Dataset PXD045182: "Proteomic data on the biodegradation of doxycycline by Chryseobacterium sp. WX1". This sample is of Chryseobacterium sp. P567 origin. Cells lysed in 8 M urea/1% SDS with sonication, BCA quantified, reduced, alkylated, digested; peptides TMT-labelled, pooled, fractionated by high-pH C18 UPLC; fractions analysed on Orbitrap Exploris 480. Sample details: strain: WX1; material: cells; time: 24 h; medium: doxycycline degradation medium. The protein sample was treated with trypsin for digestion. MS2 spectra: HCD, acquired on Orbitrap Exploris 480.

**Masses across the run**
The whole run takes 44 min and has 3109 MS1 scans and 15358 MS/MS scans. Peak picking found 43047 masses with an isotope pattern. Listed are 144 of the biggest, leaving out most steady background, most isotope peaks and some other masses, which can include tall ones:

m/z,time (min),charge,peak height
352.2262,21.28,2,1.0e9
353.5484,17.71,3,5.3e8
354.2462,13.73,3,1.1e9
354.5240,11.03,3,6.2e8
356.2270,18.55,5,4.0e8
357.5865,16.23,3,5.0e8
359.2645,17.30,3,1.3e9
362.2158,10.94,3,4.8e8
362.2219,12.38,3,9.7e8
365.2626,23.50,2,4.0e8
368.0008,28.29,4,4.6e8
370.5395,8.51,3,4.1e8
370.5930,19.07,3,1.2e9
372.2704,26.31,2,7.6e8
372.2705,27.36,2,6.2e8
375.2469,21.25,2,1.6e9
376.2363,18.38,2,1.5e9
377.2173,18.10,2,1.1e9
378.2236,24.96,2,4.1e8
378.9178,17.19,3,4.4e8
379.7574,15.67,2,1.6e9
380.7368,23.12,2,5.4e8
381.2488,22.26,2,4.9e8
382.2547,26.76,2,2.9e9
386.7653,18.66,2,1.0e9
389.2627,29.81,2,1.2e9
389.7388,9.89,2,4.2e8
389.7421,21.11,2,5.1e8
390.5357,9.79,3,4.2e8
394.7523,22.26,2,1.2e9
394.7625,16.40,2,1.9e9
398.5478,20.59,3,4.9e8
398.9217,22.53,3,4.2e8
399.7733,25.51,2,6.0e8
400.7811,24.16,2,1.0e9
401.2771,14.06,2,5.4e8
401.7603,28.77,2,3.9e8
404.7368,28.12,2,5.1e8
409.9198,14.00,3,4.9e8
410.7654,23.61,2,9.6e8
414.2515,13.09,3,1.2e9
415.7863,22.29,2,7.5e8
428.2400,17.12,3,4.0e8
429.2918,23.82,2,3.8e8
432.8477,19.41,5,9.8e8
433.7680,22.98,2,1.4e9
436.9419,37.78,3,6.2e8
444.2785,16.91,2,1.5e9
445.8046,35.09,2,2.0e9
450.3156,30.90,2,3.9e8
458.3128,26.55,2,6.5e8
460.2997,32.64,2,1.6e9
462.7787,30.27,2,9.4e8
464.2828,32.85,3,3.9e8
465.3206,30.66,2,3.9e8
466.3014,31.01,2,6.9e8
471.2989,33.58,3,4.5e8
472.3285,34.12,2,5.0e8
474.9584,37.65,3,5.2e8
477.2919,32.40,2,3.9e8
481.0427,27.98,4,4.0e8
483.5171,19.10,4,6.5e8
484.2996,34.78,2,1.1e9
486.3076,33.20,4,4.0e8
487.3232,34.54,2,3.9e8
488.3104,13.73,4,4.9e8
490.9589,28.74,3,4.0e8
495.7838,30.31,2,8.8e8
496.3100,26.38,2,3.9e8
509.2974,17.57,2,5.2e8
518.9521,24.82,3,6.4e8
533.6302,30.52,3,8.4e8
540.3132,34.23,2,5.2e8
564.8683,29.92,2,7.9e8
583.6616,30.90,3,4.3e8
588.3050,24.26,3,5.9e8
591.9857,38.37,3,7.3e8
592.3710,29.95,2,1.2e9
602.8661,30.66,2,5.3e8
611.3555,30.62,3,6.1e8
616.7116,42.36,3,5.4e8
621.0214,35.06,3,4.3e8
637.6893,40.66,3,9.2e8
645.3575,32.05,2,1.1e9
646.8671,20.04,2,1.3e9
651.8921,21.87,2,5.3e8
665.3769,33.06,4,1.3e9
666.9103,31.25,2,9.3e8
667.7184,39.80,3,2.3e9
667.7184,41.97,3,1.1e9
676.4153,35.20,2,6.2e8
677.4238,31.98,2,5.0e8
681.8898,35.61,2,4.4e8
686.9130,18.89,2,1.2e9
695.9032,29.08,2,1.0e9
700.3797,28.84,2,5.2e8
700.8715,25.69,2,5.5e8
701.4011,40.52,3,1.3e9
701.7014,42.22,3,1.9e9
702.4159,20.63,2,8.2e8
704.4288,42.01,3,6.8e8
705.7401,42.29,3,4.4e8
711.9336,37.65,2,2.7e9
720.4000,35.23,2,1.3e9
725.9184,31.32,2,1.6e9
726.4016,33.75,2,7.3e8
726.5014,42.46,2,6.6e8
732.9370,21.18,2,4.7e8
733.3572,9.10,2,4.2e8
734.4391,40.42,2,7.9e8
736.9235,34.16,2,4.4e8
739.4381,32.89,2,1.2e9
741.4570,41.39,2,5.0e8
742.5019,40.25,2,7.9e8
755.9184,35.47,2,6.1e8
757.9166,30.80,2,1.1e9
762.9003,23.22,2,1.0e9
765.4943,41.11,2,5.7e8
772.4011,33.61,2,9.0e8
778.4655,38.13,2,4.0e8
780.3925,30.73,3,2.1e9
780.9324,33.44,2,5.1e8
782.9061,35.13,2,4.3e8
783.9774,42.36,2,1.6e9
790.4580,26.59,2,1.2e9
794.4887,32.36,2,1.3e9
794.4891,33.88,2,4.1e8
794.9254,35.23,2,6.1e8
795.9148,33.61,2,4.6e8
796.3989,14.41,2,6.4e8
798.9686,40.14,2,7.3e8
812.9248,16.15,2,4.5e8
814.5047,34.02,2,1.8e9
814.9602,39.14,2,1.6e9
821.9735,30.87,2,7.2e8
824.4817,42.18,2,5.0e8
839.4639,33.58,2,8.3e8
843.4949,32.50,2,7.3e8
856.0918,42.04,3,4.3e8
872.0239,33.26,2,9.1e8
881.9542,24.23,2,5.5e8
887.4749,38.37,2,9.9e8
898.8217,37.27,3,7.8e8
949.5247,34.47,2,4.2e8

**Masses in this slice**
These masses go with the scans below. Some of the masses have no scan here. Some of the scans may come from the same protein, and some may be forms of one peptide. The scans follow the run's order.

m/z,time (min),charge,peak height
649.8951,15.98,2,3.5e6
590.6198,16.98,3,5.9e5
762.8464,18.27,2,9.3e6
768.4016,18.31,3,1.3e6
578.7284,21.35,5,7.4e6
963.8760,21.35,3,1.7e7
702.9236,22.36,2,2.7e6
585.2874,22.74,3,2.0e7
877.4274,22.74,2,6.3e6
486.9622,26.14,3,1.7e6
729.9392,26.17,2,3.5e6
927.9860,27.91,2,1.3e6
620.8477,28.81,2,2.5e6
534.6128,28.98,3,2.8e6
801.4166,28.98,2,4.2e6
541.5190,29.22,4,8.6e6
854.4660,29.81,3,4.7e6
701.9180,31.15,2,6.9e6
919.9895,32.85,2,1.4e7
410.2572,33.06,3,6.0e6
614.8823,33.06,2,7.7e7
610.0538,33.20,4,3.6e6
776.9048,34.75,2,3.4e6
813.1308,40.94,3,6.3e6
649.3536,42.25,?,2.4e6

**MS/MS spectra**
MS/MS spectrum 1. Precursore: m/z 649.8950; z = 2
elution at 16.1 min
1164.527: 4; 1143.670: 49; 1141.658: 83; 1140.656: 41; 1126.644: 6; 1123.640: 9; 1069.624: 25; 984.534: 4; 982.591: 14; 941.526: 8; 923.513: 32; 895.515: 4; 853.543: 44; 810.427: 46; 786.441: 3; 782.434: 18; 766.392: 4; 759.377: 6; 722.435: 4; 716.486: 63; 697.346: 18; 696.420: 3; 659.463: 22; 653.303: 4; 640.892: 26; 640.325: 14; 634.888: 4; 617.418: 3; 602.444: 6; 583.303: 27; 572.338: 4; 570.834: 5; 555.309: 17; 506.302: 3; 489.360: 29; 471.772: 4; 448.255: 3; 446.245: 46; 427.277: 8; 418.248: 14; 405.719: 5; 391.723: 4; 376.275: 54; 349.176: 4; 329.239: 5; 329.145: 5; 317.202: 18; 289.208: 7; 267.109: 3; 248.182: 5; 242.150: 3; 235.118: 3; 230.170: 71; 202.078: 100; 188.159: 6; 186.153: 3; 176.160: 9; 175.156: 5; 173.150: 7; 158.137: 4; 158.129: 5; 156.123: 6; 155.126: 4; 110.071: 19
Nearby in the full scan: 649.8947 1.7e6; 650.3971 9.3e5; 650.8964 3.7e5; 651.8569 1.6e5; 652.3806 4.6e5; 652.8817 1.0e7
Fragment annotation: 110.071 Imm-H, 230.170 tag ion, 267.109 EH internal, 289.208 a1, 317.202 b1, 349.176 b5^2+, 376.275 y1, 405.719 b6^2+, 418.248 a2, 427.277 y6^2+, 446.245 b2, 489.360 y2, 555.309 a3, 583.303 b3, 602.444 y3, 640.325 b4, 640.892 precursor-H2O^2+, 659.463 y4, 697.346 b5, 716.486 y5, 782.434 a6, 810.427 b6, 853.543 y6, 895.515 a7, 923.513 b7, 982.591 y7
Best hit: [TMT6plex]-SEHGGIIK[TMT6plex]
Probability correct: 99%

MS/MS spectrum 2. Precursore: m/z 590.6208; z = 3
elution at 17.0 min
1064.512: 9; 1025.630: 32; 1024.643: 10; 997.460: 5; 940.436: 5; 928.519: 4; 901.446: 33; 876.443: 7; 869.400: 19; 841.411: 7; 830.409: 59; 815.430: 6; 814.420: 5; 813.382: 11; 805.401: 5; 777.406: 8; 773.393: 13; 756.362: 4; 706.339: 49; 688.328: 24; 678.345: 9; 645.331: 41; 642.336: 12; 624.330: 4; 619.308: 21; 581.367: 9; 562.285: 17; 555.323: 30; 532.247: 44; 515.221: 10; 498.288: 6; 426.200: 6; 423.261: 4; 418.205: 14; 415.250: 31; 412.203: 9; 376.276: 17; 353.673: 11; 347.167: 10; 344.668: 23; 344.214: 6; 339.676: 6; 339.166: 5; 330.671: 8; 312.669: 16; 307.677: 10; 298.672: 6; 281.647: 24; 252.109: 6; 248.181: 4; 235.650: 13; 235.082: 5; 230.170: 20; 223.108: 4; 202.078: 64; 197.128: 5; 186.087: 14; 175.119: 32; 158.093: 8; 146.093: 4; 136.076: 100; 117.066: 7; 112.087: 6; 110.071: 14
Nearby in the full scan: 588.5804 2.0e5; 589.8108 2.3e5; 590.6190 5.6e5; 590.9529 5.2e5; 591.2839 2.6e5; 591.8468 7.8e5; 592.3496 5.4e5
Fragment annotation: 112.087 Imm-R-NH3, 136.076 Imm-Y, 158.093 y1-NH3, 175.119 y1, 186.087 GQ internal, 230.170 tag ion, 344.214 b1, 347.167 y3, 415.250 b2, 418.205 y4, 498.288 b3-CH4SO, 515.221 y5-NH3, 532.247 y5, 562.285 b3, 619.308 b4, 642.336 b5-CH4SO, 645.331 y6, 678.345 a5, 688.328 b5-H2O, 706.339 b5, 756.362 y7-NH3, 773.393 y7, 805.401 b6-CH4SO, 813.382 y8-NH3, 830.409 y8, 841.411 a6, 869.400 b6, 876.443 b7-CH4SO, 901.446 y9, 940.436 b7, 997.460 b8, 1064.512 y10
Best hit: [TMT6plex]-NAM[Oxidation]GSYAGQLNAGDR
Probability correct: 99%

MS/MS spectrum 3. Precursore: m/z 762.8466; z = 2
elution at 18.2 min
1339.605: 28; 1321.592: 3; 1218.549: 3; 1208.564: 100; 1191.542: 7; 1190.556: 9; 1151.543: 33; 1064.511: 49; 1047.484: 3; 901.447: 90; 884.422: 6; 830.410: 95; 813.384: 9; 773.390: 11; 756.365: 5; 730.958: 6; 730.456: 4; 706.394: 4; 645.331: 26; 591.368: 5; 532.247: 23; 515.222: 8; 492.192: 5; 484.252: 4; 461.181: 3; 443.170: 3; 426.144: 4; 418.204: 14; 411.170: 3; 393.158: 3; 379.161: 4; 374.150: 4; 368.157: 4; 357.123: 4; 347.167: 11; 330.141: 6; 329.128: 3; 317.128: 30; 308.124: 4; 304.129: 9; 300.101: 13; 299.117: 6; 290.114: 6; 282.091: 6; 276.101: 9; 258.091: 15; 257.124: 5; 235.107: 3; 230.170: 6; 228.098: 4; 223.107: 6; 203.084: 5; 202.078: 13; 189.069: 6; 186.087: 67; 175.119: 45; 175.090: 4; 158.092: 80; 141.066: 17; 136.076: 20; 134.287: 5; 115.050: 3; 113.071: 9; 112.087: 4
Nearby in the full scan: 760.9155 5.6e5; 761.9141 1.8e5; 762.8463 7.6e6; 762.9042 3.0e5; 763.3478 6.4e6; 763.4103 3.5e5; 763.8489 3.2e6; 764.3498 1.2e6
Against scan 2, the neutral mass is about 245.16 Da lighter. The peaks in common include scan 2's y3, y4, y5, y6, y7, y8, y9 and y10. Moved by the same mass: that scan's b3 to 317.128, b4 to 374.150, b5 to 461.181.
Fragment annotation: 112.087 Imm-R-NH3, 136.076 Imm-Y, 158.092 a2, 175.090 AM-CO internal, 175.119 y1, 186.087 b2, 189.069 MG internal, 203.084 AM internal, 235.107 YA internal, 257.124 AGQ internal, 258.091 MGS-H2O internal, 276.101 MGS internal, 290.114 GSY-H2O internal, 299.117 b3-H2O, 300.101 b3-NH3, 308.124 GSY internal, 317.128 b3, 330.141 y3-NH3, 347.167 y3, 357.123 b4-NH3, 374.150 b4, 379.161 GSYA internal, 418.204 y4, 443.170 b5-H2O, 461.181 b5, 515.222 y5-NH3, 532.247 y5, 645.331 y6, 756.365 y7-NH3, 773.390 y7, 813.384 y8-NH3, 830.410 y8, 884.422 y9-NH3, 901.447 y9, 1047.484 y10-NH3, 1064.511 y10, 1151.543 y11, 1190.556 y12-H2O, 1191.542 y12-NH3, 1208.564 y12, 1321.592 y13-H2O, 1339.605 y13
Best hit: NAMGSYAGQLNAGDR
Probability correct: 99%

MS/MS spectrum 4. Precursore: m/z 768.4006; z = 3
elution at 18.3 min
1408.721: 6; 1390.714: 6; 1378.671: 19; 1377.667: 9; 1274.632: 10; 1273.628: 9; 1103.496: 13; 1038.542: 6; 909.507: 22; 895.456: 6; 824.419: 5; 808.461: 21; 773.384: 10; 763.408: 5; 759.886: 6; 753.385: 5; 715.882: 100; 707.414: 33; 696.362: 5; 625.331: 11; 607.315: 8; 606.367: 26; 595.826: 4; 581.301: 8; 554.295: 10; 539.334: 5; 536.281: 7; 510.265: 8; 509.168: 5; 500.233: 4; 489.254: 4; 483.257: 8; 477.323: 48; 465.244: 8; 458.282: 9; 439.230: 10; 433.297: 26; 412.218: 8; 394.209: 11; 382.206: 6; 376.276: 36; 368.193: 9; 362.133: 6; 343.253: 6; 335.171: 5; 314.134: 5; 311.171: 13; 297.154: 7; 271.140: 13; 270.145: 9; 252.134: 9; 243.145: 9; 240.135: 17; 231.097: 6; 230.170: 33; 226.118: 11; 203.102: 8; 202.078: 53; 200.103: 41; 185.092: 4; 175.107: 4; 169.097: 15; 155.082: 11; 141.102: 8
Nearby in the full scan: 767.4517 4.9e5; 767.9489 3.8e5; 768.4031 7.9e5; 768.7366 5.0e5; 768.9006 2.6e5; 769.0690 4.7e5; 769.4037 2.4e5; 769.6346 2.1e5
Fragment annotation: 200.103 b3, 230.170 tag ion, 240.135 AAP internal, 243.145 a4, 252.134 PAT-H2O internal, 270.145 PAT internal, 271.140 b4, 311.171 AAAP internal, 368.193 b5, 376.276 y1, 412.218 PAAAT internal, 439.230 b6, 477.323 y2, 483.257 PAAATA internal, 500.233 PATTE internal, 510.265 b7, 581.301 b8, 606.367 y3, 696.362 y11-NH3^2+, 707.414 y4, 753.385 b10, 808.461 y5, 824.419 b11, 895.456 b12, 909.507 y6, 1038.542 y7, 1390.714 y11-H2O, 1408.721 y11
Best hit: GAAAPAAATAAAPATTETTTETK[TMT6plex]
Probability correct: 99%

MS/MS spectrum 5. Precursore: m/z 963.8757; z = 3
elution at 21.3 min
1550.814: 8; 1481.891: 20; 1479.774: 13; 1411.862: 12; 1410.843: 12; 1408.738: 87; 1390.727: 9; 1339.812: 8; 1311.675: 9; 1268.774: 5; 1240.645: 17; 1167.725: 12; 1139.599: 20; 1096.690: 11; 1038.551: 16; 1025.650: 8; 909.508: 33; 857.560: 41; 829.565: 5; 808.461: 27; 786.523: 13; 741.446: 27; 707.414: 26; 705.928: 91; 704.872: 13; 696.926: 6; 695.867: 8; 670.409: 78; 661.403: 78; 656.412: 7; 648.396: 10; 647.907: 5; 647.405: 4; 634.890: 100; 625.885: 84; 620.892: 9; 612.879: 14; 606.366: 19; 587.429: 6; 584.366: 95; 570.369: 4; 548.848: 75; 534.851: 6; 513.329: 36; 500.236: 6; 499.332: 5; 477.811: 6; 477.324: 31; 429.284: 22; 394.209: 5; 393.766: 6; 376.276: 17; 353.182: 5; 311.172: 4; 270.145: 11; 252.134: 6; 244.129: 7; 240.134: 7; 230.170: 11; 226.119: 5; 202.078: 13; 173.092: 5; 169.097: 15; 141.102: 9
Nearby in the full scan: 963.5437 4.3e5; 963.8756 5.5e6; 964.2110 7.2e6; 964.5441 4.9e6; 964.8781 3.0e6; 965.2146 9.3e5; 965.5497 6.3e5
Relative to scan 4, the neutral mass is about 586.43 Da heavier. Shared peaks include scan 4's y1, y2, y3, y4, y5, y6, y7 and y11. Moved by the same mass: scan 4's b3 to 786.523 (b4 here), b4 to 857.560 (b5 here), b6 to 1025.650 (b7 here), b7 to 1096.690 (b8 here), b8 to 1167.725 (b9 here).
Fragment annotation: 141.102 AP-CO internal, 169.097 AP internal, 173.092 AT internal, 226.119 AAT-H2O internal, 230.170 tag ion, 240.134 AAP internal, 244.129 AAT internal, 252.134 PAT-H2O internal, 270.145 PAT internal, 311.172 AAAP internal, 376.276 y1, 393.766 b4^2+, 429.284 b5^2+, 477.324 y2, 477.811 b6^2+, 500.236 PATTE internal, 513.329 b7^2+, 548.848 b8^2+, 584.366 b9^2+, 587.429 b1, 606.366 y3, 625.885 b10-H2O^2+, 634.890 b10^2+, 661.403 b11-H2O^2+, 670.409 b11^2+, 695.867 y11-H2O^2+, 696.926 b12-H2O^2+, 704.872 y11^2+, 705.928 b12^2+, 707.414 y4, 741.446 b13^2+, 786.523 b4, 808.461 y5, 829.565 a5, 857.560 b5, 909.508 y6, 1025.650 b7, 1038.551 y7, 1096.690 b8, 1139.599 y8, 1167.725 b9, 1240.645 y9, 1268.774 b10, 1311.675 y10, 1339.812 b11, 1390.727 y11-H2O, 1408.738 y11, 1410.843 b12, 1479.774 y12, 1481.891 b13, 1550.814 y13
Best hit: [TMT6plex]-K[TMT6plex]GAAAPAAATAAAPATTETTTETK[TMT6plex]
Probability correct: 99%

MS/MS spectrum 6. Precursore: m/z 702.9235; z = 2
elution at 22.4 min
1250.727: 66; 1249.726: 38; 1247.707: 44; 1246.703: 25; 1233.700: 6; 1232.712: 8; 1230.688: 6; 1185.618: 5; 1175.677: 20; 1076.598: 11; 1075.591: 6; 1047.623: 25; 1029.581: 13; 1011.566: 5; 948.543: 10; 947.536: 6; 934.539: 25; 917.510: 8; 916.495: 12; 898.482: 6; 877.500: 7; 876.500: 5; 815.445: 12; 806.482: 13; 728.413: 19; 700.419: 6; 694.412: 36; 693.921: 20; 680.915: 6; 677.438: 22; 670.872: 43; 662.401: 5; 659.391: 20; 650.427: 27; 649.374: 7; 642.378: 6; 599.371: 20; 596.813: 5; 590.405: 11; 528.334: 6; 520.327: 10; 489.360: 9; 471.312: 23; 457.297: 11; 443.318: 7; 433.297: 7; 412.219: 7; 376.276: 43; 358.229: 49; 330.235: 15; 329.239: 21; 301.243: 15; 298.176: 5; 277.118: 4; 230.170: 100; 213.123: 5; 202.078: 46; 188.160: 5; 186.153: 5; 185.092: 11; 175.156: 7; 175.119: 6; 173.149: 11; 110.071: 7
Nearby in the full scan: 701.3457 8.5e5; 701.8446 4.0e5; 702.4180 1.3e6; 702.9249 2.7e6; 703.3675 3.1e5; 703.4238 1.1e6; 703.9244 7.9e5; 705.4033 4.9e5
Fragment annotation: 230.170 tag ion, 330.235 a1, 358.229 b1, 376.276 y1, 443.318 a2, 471.312 b2, 489.360 y2, 590.405 y3, 599.371 b3, 677.438 y4, 693.921 precursor-H2O^2+, 694.412 precursor-NH3^2+, 700.419 a4, 728.413 b4, 806.482 y5, 815.445 b5, 898.482 b6-H2O, 916.495 b6, 917.510 y6-NH3, 934.539 y6, 1011.566 b7-H2O, 1029.581 b7, 1047.623 y7
Best hit: [TMT6plex]-QIQESTLK[TMT6plex]
Probability correct: 99%

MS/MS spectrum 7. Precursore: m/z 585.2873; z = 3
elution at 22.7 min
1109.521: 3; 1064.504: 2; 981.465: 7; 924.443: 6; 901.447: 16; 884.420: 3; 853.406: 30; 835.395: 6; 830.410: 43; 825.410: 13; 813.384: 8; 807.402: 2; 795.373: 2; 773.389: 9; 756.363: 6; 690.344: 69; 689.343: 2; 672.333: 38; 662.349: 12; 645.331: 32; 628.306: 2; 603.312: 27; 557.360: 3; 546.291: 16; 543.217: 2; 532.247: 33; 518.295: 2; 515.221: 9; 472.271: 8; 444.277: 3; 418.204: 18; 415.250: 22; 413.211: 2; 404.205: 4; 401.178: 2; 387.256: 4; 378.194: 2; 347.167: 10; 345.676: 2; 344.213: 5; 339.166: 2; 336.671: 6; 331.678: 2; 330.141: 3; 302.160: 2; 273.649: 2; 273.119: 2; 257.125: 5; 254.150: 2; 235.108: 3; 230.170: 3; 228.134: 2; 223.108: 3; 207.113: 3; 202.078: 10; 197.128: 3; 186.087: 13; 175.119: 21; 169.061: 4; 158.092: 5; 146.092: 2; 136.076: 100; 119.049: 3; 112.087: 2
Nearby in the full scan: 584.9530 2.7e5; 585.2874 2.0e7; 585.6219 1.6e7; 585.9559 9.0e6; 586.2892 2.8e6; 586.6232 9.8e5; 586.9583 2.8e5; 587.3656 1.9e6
Against scan 3, the neutral mass is about 229.16 Da heavier. The peaks in common include that scan's y3, y4, y5, y6, y7, y8, y9 and y10. Moved by the same mass: that scan's b2 to 415.250, b3 to 546.291, b4 to 603.312, b5 to 690.344.
Fragment annotation: 112.087 Imm-R-NH3, 136.076 Imm-Y, 158.092 y1-NH3, 175.119 y1, 186.087 GQ internal, 207.113 YA-CO internal, 228.134 LN internal, 230.170 tag ion, 235.108 YA internal, 257.125 AGQ internal, 273.119 y2-NH3, 330.141 y3-NH3, 344.213 b1, 347.167 y3, 378.194 y7-H2O^2+, 387.256 a2, 401.178 y4-NH3, 413.211 GQLN internal, 415.250 b2, 418.204 y4, 515.221 y5-NH3, 518.295 a3, 532.247 y5, 546.291 b3, 603.312 b4, 628.306 y6-NH3, 645.331 y6, 662.349 a5, 672.333 b5-H2O, 690.344 b5, 756.363 y7-NH3, 773.389 y7, 813.384 y8-NH3, 825.410 a6, 830.410 y8, 835.395 b6-H2O, 853.406 b6, 884.420 y9-NH3, 901.447 y9, 924.443 b7, 981.465 b8, 1064.504 y10, 1109.521 b9
Best hit: [TMT6plex]-NAMGSYAGQLNAGDR
Probability correct: 99%

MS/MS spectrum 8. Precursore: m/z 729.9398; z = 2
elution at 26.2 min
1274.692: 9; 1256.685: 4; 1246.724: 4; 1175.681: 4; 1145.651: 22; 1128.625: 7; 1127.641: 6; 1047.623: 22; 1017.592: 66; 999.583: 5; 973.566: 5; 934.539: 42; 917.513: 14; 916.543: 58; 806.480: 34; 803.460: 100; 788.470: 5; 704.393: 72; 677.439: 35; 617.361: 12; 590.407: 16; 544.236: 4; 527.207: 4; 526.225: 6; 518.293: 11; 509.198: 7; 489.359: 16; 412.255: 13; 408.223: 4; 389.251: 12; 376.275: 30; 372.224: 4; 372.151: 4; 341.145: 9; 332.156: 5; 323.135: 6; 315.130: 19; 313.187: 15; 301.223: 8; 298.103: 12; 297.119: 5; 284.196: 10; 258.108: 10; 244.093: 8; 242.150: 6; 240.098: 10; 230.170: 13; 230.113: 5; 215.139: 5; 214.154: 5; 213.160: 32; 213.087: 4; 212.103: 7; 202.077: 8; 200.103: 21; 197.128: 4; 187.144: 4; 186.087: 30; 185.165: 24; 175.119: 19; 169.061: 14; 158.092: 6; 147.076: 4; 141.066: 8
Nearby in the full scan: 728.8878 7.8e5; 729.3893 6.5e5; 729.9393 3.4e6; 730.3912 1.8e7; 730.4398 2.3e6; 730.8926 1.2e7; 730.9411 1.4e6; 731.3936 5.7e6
Relative to scan 6, this peptide measures about 54.03 Da heavier. Shared peaks include scan 6's y1, y2, y3, y4, y5, y6 and y7. Shifted by that mass: scan 6's b1 to 412.255 (b4 here).
Fragment annotation: 185.165 a2, 213.160 b2, 230.170 tag ion, 284.196 b3, 313.187 LAQ internal, 376.275 y1, 412.255 b4, 489.359 y2, 590.407 y3, 677.439 y4, 788.470 y5-H2O, 806.480 y5, 917.513 y6-NH3, 934.539 y6, 1047.623 y7, 1175.681 y8, 1246.724 y9
Best hit: VLAQIQESTLK[TMT6plex]
Probability correct: 99%

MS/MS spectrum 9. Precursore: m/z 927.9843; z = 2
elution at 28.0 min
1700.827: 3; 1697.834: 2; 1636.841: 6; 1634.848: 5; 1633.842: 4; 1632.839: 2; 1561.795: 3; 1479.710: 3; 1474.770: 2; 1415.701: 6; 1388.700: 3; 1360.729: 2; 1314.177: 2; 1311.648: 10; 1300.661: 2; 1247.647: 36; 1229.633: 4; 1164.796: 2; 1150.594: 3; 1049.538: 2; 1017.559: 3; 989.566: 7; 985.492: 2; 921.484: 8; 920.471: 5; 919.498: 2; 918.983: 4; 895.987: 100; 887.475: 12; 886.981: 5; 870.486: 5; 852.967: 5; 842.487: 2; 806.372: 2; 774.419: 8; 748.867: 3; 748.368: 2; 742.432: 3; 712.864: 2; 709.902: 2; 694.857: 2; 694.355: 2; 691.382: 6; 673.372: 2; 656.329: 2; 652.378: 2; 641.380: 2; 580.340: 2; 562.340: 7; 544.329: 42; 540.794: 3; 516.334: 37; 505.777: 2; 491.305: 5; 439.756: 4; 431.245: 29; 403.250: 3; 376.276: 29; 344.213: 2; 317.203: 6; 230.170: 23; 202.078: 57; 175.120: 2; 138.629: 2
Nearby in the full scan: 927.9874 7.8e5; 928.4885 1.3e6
Fragment annotation: 230.170 tag ion, 317.203 b1, 376.276 y1, 403.250 a2, 431.245 b2, 491.305 y2, 516.334 a3, 544.329 b3, 562.340 y3, 641.380 b4, 656.329 y9^2+, 673.372 y4-H2O, 691.382 y4, 712.864 y10^2+, 742.432 b5, 774.419 y5-CH4SO, 870.486 b6, 895.987 precursor-CH4SO^2+, 918.983 precursor-H2O^2+, 921.484 y6-CH4SO, 985.492 y6, 989.566 a7, 1017.559 b7, 1150.594 y8-CH4SO, 1229.633 b9-CH4SO, 1247.647 y9-CH4SO, 1311.648 y9, 1360.729 y10-CH4SO, 1415.701 b11-CH4SO, 1474.770 y11-CH4SO, 1479.710 b11
Best hit: [TMT6plex]-SNIPTQFM[Oxidation]EADK[TMT6plex]
Probability correct: 99%

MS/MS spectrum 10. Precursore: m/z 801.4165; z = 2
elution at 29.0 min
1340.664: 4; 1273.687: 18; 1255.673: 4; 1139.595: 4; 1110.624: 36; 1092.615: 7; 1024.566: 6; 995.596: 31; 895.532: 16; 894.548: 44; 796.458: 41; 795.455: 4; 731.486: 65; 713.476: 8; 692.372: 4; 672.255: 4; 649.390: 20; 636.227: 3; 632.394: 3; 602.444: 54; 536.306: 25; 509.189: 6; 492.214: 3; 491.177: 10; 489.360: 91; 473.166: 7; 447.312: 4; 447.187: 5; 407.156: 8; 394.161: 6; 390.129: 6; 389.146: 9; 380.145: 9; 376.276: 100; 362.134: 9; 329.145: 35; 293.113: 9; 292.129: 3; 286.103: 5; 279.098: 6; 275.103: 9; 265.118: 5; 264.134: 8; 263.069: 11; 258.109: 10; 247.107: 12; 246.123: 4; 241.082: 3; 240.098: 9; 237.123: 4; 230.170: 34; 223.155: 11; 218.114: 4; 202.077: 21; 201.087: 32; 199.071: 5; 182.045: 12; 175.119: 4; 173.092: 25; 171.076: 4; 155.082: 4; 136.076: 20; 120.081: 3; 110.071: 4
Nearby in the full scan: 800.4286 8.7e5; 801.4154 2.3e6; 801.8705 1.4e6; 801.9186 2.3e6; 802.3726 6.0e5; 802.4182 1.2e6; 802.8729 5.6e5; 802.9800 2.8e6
Fragment annotation: 136.076 Imm-Y, 173.092 a2, 201.087 b2, 230.170 tag ion, 237.123 TY-CO internal, 240.098 EQ-H2O internal, 247.107 TY-H2O internal, 258.109 EQ internal, 264.134 QY-CO internal, 265.118 TY internal, 275.103 YE-H2O internal, 279.098 YD internal, 292.129 QY internal, 293.113 YE internal, 329.145 b3, 362.134 YDT-H2O internal, 376.276 y1, 380.145 YDT internal, 394.161 TYE internal, 407.156 QYD internal, 489.360 y2, 492.214 b4, 509.189 DTYE internal, 602.444 y3, 692.372 y9-H2O^2+, 713.476 y4-H2O, 731.486 y4, 894.548 y5, 995.596 y6, 1092.615 y7-H2O, 1110.624 y7, 1255.673 y8-H2O, 1273.687 y8
Best hit: AEQYDTYEIIK[TMT6plex]
Probability correct: 99%

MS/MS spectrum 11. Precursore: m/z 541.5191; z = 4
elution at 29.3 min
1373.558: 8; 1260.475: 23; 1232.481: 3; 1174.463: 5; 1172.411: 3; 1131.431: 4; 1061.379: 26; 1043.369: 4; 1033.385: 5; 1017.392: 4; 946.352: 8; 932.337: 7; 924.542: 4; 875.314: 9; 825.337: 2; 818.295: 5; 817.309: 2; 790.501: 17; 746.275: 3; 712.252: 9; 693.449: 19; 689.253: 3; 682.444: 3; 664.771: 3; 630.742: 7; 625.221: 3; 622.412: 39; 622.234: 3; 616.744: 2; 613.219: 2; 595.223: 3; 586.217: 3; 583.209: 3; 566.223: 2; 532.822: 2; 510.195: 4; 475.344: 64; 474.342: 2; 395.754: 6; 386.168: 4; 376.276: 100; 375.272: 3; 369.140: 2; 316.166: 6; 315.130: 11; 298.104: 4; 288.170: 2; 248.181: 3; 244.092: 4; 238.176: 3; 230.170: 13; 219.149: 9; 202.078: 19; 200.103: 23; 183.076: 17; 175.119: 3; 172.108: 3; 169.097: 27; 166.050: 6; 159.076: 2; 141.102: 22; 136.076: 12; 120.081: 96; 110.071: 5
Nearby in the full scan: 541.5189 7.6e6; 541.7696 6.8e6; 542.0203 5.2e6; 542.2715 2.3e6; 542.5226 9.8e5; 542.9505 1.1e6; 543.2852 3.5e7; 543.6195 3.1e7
Fragment annotation: 110.071 Imm-H, 120.081 Imm-F, 136.076 Imm-Y, 141.102 PA-CO internal, 169.097 PA internal, 172.108 a2, 183.076 b2-NH3, 200.103 b2, 230.170 tag ion, 238.176 y2^2+, 244.092 QD internal, 298.104 b3-NH3, 315.130 b3, 316.166 PAF internal, 369.140 b4-NH3, 376.276 y1, 386.168 b4, 395.754 y5^2+, 475.344 y2, 510.195 HENE internal, 566.223 b10^2+, 622.234 b11-NH3^2+, 622.412 y3, 630.742 b11^2+, 693.449 y4, 790.501 y5, 1017.392 b9, 1131.431 b10, 1232.481 a11, 1260.475 b11, 1373.558 b12
Best hit: AQDAYSDHENEIPAFVK[TMT6plex]
Probability correct: 99%

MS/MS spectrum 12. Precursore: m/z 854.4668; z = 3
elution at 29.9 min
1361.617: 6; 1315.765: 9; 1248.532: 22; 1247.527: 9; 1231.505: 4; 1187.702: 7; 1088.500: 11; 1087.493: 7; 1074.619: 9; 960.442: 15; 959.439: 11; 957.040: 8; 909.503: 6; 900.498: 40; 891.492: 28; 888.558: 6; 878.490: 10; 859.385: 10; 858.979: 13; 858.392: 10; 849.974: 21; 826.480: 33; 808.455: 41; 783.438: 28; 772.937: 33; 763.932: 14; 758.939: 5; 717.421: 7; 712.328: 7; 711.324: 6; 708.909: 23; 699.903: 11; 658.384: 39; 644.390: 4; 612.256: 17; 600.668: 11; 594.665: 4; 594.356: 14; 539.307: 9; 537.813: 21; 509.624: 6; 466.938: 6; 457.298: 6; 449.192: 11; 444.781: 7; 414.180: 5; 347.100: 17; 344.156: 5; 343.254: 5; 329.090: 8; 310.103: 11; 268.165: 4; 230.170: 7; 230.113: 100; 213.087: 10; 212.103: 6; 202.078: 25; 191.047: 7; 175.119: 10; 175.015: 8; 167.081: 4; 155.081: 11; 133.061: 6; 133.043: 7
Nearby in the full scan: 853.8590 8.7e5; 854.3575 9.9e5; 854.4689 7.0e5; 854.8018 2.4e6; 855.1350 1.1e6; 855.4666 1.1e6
Fragment annotation: 133.061 y1, 212.103 y2-H2O, 213.087 y2-NH3, 230.113 y2, 230.170 tag ion, 344.156 y3, 444.781 b4^2+, 537.813 b6^2+, 594.356 b7^2+, 658.384 b8^2+, 699.903 b9-H2O^2+, 708.909 b9^2+, 763.932 b10-H2O^2+, 772.937 b10^2+, 808.455 b11^2+, 849.974 b12-H2O^2+, 858.979 b12^2+, 888.558 b4, 900.498 b13-H2O^2+, 909.503 b13^2+, 957.040 b14-H2O^2+, 1074.619 b6, 1187.702 b7, 1315.765 b8
Best hit: [TMT6plex]-K[TMT6plex]VSDADLQTQATTIVTSNPN
Probability correct: 99%

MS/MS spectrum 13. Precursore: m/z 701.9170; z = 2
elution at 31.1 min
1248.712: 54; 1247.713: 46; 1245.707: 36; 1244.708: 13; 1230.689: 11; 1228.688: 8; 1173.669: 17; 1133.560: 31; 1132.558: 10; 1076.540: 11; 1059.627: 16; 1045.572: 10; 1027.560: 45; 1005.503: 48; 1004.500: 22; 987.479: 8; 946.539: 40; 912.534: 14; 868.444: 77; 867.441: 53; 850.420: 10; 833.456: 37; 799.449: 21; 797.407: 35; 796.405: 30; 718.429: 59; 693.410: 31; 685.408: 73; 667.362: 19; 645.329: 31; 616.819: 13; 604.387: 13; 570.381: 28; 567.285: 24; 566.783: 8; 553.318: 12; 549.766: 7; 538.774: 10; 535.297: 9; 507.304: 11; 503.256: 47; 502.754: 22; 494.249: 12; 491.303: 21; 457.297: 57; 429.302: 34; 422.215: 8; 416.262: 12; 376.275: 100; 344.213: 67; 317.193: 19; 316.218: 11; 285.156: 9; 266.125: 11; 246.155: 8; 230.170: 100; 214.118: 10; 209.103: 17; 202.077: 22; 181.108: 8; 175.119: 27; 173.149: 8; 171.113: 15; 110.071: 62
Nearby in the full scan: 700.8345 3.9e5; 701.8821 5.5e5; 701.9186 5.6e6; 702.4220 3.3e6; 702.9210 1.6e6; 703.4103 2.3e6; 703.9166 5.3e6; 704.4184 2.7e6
Fragment annotation: 230.170 tag ion, 316.218 a1, 344.213 b1, 376.275 y1, 429.302 a2, 457.297 b2, 491.303 y2, 570.381 b3, 604.387 y3, 685.408 b4, 693.410 precursor-NH3^2+, 718.429 y4, 799.449 b5, 833.456 y5, 912.534 b6, 946.539 y6, 1027.560 b7, 1059.627 y7
Best hit: [TMT6plex]-NIIDNLDK[TMT6plex]
Probability correct: 99%

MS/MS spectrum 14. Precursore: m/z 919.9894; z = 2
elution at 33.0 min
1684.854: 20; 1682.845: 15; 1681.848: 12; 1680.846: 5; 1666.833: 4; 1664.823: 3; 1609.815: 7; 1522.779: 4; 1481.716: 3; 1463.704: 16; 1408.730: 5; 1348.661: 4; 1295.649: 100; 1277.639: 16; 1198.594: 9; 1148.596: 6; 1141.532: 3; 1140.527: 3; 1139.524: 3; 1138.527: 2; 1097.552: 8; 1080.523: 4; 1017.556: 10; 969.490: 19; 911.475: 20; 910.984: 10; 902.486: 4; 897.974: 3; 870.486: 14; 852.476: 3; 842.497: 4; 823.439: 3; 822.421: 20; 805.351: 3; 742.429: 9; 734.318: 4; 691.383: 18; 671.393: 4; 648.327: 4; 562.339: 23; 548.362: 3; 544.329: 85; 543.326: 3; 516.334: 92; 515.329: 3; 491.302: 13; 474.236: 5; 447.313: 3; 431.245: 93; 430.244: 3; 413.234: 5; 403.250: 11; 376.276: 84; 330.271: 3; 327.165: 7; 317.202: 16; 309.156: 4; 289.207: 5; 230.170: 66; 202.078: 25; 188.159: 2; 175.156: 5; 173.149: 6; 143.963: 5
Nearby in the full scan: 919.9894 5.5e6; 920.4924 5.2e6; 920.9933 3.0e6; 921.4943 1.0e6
Relative to scan 9, this peptide measures about 15.99 Da lighter. Recurring here: scan 9's b3, b5, b6, b7, y1, y2, y3 and y4. Shifted by that mass, divided by the ion's charge: scan 9's b11 to 1463.704, y6 to 969.490, y9 to 1295.649, y9^2+ to 648.327.
Fragment annotation: 230.170 tag ion, 289.207 a1, 309.156 PTQ-H2O internal, 317.202 b1, 327.165 PTQ internal, 376.276 y1, 403.250 a2, 413.234 b2-H2O, 431.245 b2, 474.236 PTQF internal, 491.302 y2, 516.334 a3, 544.329 b3, 562.339 y3, 648.327 y9^2+, 691.383 y4, 734.318 PTQFME internal, 742.429 b5, 822.421 y5, 842.497 a6, 852.476 b6-H2O, 870.486 b6, 910.984 precursor-H2O^2+, 911.475 precursor-NH3^2+, 969.490 y6, 1017.556 b7, 1080.523 y7-NH3, 1097.552 y7, 1148.596 b8, 1198.594 y8, 1277.639 b9, 1295.649 y9, 1408.730 y10, 1463.704 b11, 1522.779 y11
Best hit: [TMT6plex]-SNIPTQFMEADK[TMT6plex]
Probability correct: 99%

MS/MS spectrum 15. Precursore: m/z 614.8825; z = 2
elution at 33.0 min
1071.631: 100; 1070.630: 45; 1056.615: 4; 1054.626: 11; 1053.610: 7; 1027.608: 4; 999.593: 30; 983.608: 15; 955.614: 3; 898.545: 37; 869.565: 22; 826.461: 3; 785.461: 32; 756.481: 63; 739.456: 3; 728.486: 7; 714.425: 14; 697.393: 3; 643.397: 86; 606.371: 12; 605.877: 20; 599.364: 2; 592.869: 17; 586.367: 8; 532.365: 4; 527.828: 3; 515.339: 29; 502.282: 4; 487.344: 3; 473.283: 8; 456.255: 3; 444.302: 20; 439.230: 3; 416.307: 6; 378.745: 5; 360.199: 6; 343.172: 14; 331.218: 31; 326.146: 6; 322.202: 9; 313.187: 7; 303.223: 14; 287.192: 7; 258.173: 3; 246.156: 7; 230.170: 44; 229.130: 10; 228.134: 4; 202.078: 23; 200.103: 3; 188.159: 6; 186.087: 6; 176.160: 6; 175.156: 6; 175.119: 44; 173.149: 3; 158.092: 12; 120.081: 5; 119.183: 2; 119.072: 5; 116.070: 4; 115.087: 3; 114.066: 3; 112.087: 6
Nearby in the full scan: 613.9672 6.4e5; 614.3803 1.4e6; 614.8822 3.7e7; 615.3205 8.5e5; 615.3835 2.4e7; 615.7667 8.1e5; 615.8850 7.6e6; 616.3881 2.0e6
Fragment annotation: 112.087 Imm-R-NH3, 158.092 y1-NH3, 175.119 y1, 186.087 NA internal, 200.103 AQ internal, 228.134 IN internal, 229.130 y2-NH3, 230.170 tag ion, 246.156 y2, 303.223 a1, 313.187 LAQ internal, 331.218 b1, 343.172 y3-NH3, 360.199 y3, 416.307 a2, 444.302 b2, 456.255 y4-NH3, 473.283 y4, 487.344 a3, 515.339 b3, 586.367 y5, 605.877 precursor-H2O^2+, 606.371 precursor-NH3^2+, 643.397 b4, 697.393 y6-NH3, 714.425 y6, 728.486 a5, 739.456 b5-NH3, 756.481 b5, 785.461 y7, 869.565 b6, 898.545 y8, 955.614 a7, 983.608 b7
Best hit: [TMT6plex]-TLAQIINAR
Probability correct: 99%

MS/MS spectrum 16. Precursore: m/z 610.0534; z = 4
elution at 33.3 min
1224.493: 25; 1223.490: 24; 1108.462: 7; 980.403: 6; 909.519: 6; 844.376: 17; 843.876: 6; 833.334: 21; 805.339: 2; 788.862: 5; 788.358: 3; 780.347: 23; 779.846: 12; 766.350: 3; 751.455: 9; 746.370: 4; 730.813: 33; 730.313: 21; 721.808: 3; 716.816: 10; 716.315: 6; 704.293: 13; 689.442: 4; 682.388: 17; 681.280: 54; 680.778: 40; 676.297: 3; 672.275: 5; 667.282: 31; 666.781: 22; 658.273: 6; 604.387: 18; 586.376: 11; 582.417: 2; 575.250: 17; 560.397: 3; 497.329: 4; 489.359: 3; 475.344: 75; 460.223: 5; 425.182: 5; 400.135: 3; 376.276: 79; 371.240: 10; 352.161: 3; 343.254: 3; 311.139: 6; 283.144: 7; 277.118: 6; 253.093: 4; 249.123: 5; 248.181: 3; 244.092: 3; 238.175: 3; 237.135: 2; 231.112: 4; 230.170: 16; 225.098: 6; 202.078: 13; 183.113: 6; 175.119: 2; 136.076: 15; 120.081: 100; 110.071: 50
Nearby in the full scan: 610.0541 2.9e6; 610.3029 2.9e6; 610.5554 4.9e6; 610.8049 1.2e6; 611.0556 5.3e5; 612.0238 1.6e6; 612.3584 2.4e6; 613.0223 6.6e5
Fragment annotation: 110.071 Imm-H, 120.081 Imm-F, 225.098 DH-CO internal, 230.170 tag ion, 237.135 HV internal, 238.175 y2^2+, 244.092 QD internal, 249.123 EF-CO internal, 253.093 DH internal, 277.118 EF internal, 352.161 DHV internal, 376.276 y1, 460.223 b2, 475.344 y2, 575.250 b3, 586.376 y3-H2O, 604.387 y3, 676.297 a4, 680.778 b9^2+, 681.280 b9^2+ iso1, 704.293 b4, 730.313 b10^2+, 730.813 b10^2+ iso1, 751.455 y4, 779.846 b11^2+, 780.347 b11^2+ iso1, 805.339 a5, 833.334 b5, 843.876 b12^2+, 980.403 b6, 1108.462 b7, 1223.490 b8, 1224.493 b8 iso1
Best hit: [TMT6plex]-DDDEEFQDHVVQFEVK[TMT6plex]
Probability correct: 99%

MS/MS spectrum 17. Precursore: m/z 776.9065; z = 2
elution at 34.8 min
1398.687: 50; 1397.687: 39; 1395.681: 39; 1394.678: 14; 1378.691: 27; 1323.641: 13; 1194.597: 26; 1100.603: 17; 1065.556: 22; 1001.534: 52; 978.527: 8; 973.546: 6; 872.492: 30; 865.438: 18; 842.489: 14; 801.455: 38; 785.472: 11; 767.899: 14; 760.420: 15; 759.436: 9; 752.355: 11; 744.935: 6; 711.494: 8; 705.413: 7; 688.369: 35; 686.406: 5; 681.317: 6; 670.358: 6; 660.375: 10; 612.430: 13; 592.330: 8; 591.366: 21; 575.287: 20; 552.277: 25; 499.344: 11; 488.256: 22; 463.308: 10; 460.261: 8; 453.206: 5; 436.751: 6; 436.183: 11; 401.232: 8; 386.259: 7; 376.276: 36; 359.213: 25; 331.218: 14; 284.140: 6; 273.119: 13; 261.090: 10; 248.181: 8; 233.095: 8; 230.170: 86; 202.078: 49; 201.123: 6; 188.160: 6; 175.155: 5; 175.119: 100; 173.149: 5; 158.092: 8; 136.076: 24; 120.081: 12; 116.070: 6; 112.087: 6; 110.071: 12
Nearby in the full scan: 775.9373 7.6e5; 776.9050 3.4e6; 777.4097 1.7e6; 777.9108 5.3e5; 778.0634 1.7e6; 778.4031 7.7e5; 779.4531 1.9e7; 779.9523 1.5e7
Fragment annotation: 112.087 Imm-R-NH3, 136.076 Imm-Y, 158.092 y1-NH3, 175.119 y1, 201.123 SI internal, 230.170 tag ion, 273.119 y2-NH3, 331.218 a1, 359.213 b1, 436.183 y3-NH3, 453.206 y3, 460.261 a2, 488.256 b2, 552.277 y4, 575.287 b3, 660.375 a4, 670.358 b4-H2O, 681.317 y5, 688.369 b4, 752.355 y6, 767.899 precursor-H2O^2+, 801.455 b5, 865.438 y7, 872.492 b6, 973.546 a7, 978.527 y8, 1001.534 b7, 1065.556 y9, 1100.603 b8, 1194.597 y10, 1378.691 b10
Best hit: [TMT6plex]-EESILAEVYDR
Probability correct: 99%

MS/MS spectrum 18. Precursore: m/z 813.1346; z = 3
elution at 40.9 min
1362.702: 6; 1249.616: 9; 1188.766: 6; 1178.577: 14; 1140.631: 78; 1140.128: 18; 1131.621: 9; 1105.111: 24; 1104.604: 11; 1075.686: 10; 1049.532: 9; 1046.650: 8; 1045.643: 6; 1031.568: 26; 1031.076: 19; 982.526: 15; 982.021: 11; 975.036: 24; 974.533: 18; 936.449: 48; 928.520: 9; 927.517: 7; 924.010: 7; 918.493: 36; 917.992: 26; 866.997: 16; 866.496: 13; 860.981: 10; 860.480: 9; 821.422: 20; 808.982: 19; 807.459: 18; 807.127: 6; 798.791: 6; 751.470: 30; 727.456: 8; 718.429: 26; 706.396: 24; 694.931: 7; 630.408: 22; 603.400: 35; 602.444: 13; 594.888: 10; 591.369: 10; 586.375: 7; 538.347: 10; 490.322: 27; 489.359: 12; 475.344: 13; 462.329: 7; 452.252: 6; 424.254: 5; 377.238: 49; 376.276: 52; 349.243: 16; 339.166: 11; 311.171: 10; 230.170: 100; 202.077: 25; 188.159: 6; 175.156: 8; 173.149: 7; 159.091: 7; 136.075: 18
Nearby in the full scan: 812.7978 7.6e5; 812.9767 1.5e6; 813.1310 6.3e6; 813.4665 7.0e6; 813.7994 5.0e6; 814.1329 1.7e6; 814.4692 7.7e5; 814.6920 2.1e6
Fragment annotation: 230.170 tag ion, 349.243 a1, 376.276 y1, 377.238 b1, 462.329 a2, 475.344 y2, 490.322 b2, 538.347 y5^2+, 586.375 y3-NH3, 591.369 b3, 594.888 y6^2+, 603.400 y3, 630.408 y7^2+, 694.931 y8^2+, 706.396 b4, 718.429 y4, 751.470 y9^2+, 807.127 precursor-H2O^3+, 807.459 precursor-NH3^3+, 808.982 y10^2+, 821.422 b5, 860.480 b11^2+, 860.981 b11^2+ iso1, 866.496 y11^2+, 866.997 y11^2+ iso1, 917.992 b12^2+, 918.493 b12^2+ iso1, 924.010 y12^2+, 936.449 b6, 974.533 y13^2+, 975.036 y13^2+ iso1, 982.021 b13^2+, 982.526 b13^2+ iso1, 1031.076 y14^2+, 1049.532 b7, 1075.686 y5, 1178.577 b8, 1188.766 y6, 1249.616 b9, 1362.702 b10
Best hit: [TMT6plex]-FITDDDIEALK[TMT6plex]DQVK[TMT6plex]
Probability correct: 99%

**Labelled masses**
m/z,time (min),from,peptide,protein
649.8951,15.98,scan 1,[TMT6plex]-SEHGGIIK[TMT6plex],Acyl-CoA carboxylase subunit beta (A0A411DPF5)
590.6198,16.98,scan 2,[TMT6plex]-NAM[Oxidation]GSYAGQLNAGDR,Cytochrome c (A0A411DRL5)
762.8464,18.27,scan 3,NAMGSYAGQLNAGDR,Cytochrome c (A0A411DRL5)
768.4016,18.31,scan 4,GAAAPAAATAAAPATTETTTETK[TMT6plex],Cytochrome c (A0A411DRL5)
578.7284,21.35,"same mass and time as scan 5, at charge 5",[TMT6plex]-K[TMT6plex]GAAAPAAATAAAPATTETTTETK[TMT6plex],Cytochrome c (A0A411DRL5)
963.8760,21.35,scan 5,[TMT6plex]-K[TMT6plex]GAAAPAAATAAAPATTETTTETK[TMT6plex],Cytochrome c (A0A411DRL5)
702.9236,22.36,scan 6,[TMT6plex]-QIQESTLK[TMT6plex],a variant or close relative of Acyl-CoA carboxylase subunit beta (A0A411DPF5)
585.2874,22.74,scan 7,[TMT6plex]-NAMGSYAGQLNAGDR,Cytochrome c (A0A411DRL5)
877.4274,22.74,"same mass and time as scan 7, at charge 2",[TMT6plex]-NAMGSYAGQLNAGDR,Cytochrome c (A0A411DRL5)
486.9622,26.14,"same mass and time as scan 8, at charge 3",VLAQIQESTLK[TMT6plex],a variant or close relative of Acyl-CoA carboxylase subunit beta (A0A411DPF5)
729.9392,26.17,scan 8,VLAQIQESTLK[TMT6plex],a variant or close relative of Acyl-CoA carboxylase subunit beta (A0A411DPF5)
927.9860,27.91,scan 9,[TMT6plex]-SNIPTQFM[Oxidation]EADK[TMT6plex],Uncharacterized protein (A0A411DS15)
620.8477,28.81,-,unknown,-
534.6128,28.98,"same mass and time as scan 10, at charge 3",AEQYDTYEIIK[TMT6plex],Acyl-CoA carboxylase subunit beta (A0A411DPF5)
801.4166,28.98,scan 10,AEQYDTYEIIK[TMT6plex],Acyl-CoA carboxylase subunit beta (A0A411DPF5)
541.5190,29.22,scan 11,AQDAYSDHENEIPAFVK[TMT6plex],Cytochrome c (A0A411DRL5)
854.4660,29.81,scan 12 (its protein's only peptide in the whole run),[TMT6plex]-K[TMT6plex]VSDADLQTQATTIVTSNPN,BON domain-containing protein (A0A411DJK4) (rests on one peptide)
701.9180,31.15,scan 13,[TMT6plex]-NIIDNLDK[TMT6plex],Uncharacterized protein (A0A411DS15)
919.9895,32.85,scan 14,[TMT6plex]-SNIPTQFMEADK[TMT6plex],Uncharacterized protein (A0A411DS15)
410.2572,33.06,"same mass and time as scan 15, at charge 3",[TMT6plex]-TLAQIINAR,ftsA
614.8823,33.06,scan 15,[TMT6plex]-TLAQIINAR,ftsA
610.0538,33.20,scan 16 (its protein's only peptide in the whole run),[TMT6plex]-DDDEEFQDHVVQFEVK[TMT6plex],Uncharacterized protein (A0A411DQT9) (rests on one peptide)
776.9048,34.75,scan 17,[TMT6plex]-EESILAEVYDR,Uncharacterized protein (A0A411DS15)
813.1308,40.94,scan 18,[TMT6plex]-FITDDDIEALK[TMT6plex]DQVK[TMT6plex],ftsA
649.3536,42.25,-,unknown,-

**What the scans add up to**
- Scans 1, 6, 8 and 10: 4 peptides of Acyl-CoA carboxylase subunit beta (EU348_13850, A0A411DPF5, Chryseobacterium indologenes) or of its close relatives.
- Scans 2, 3, 4, 5, 7 and 11: 4 peptides of Cytochrome c (EU348_18240, A0A411DRL5, Chryseobacterium indologenes). These scans cover residues 48-64, 178-192 and 205-228 of its 229 residues.
- Scans 9, 13, 14 and 17: 3 peptides of Uncharacterized protein (EU348_19125, A0A411DS15, Chryseobacterium indologenes). These scans cover residues 17-24, 319-329 and 406-417 of its 492 residues.
- Scans 15 and 18: 2 peptides of Cell division protein FtsA (ftsA, A0A411DSB3, Chryseobacterium indologenes). These scans cover residues 102-116 and 291-299 of its 461 residues.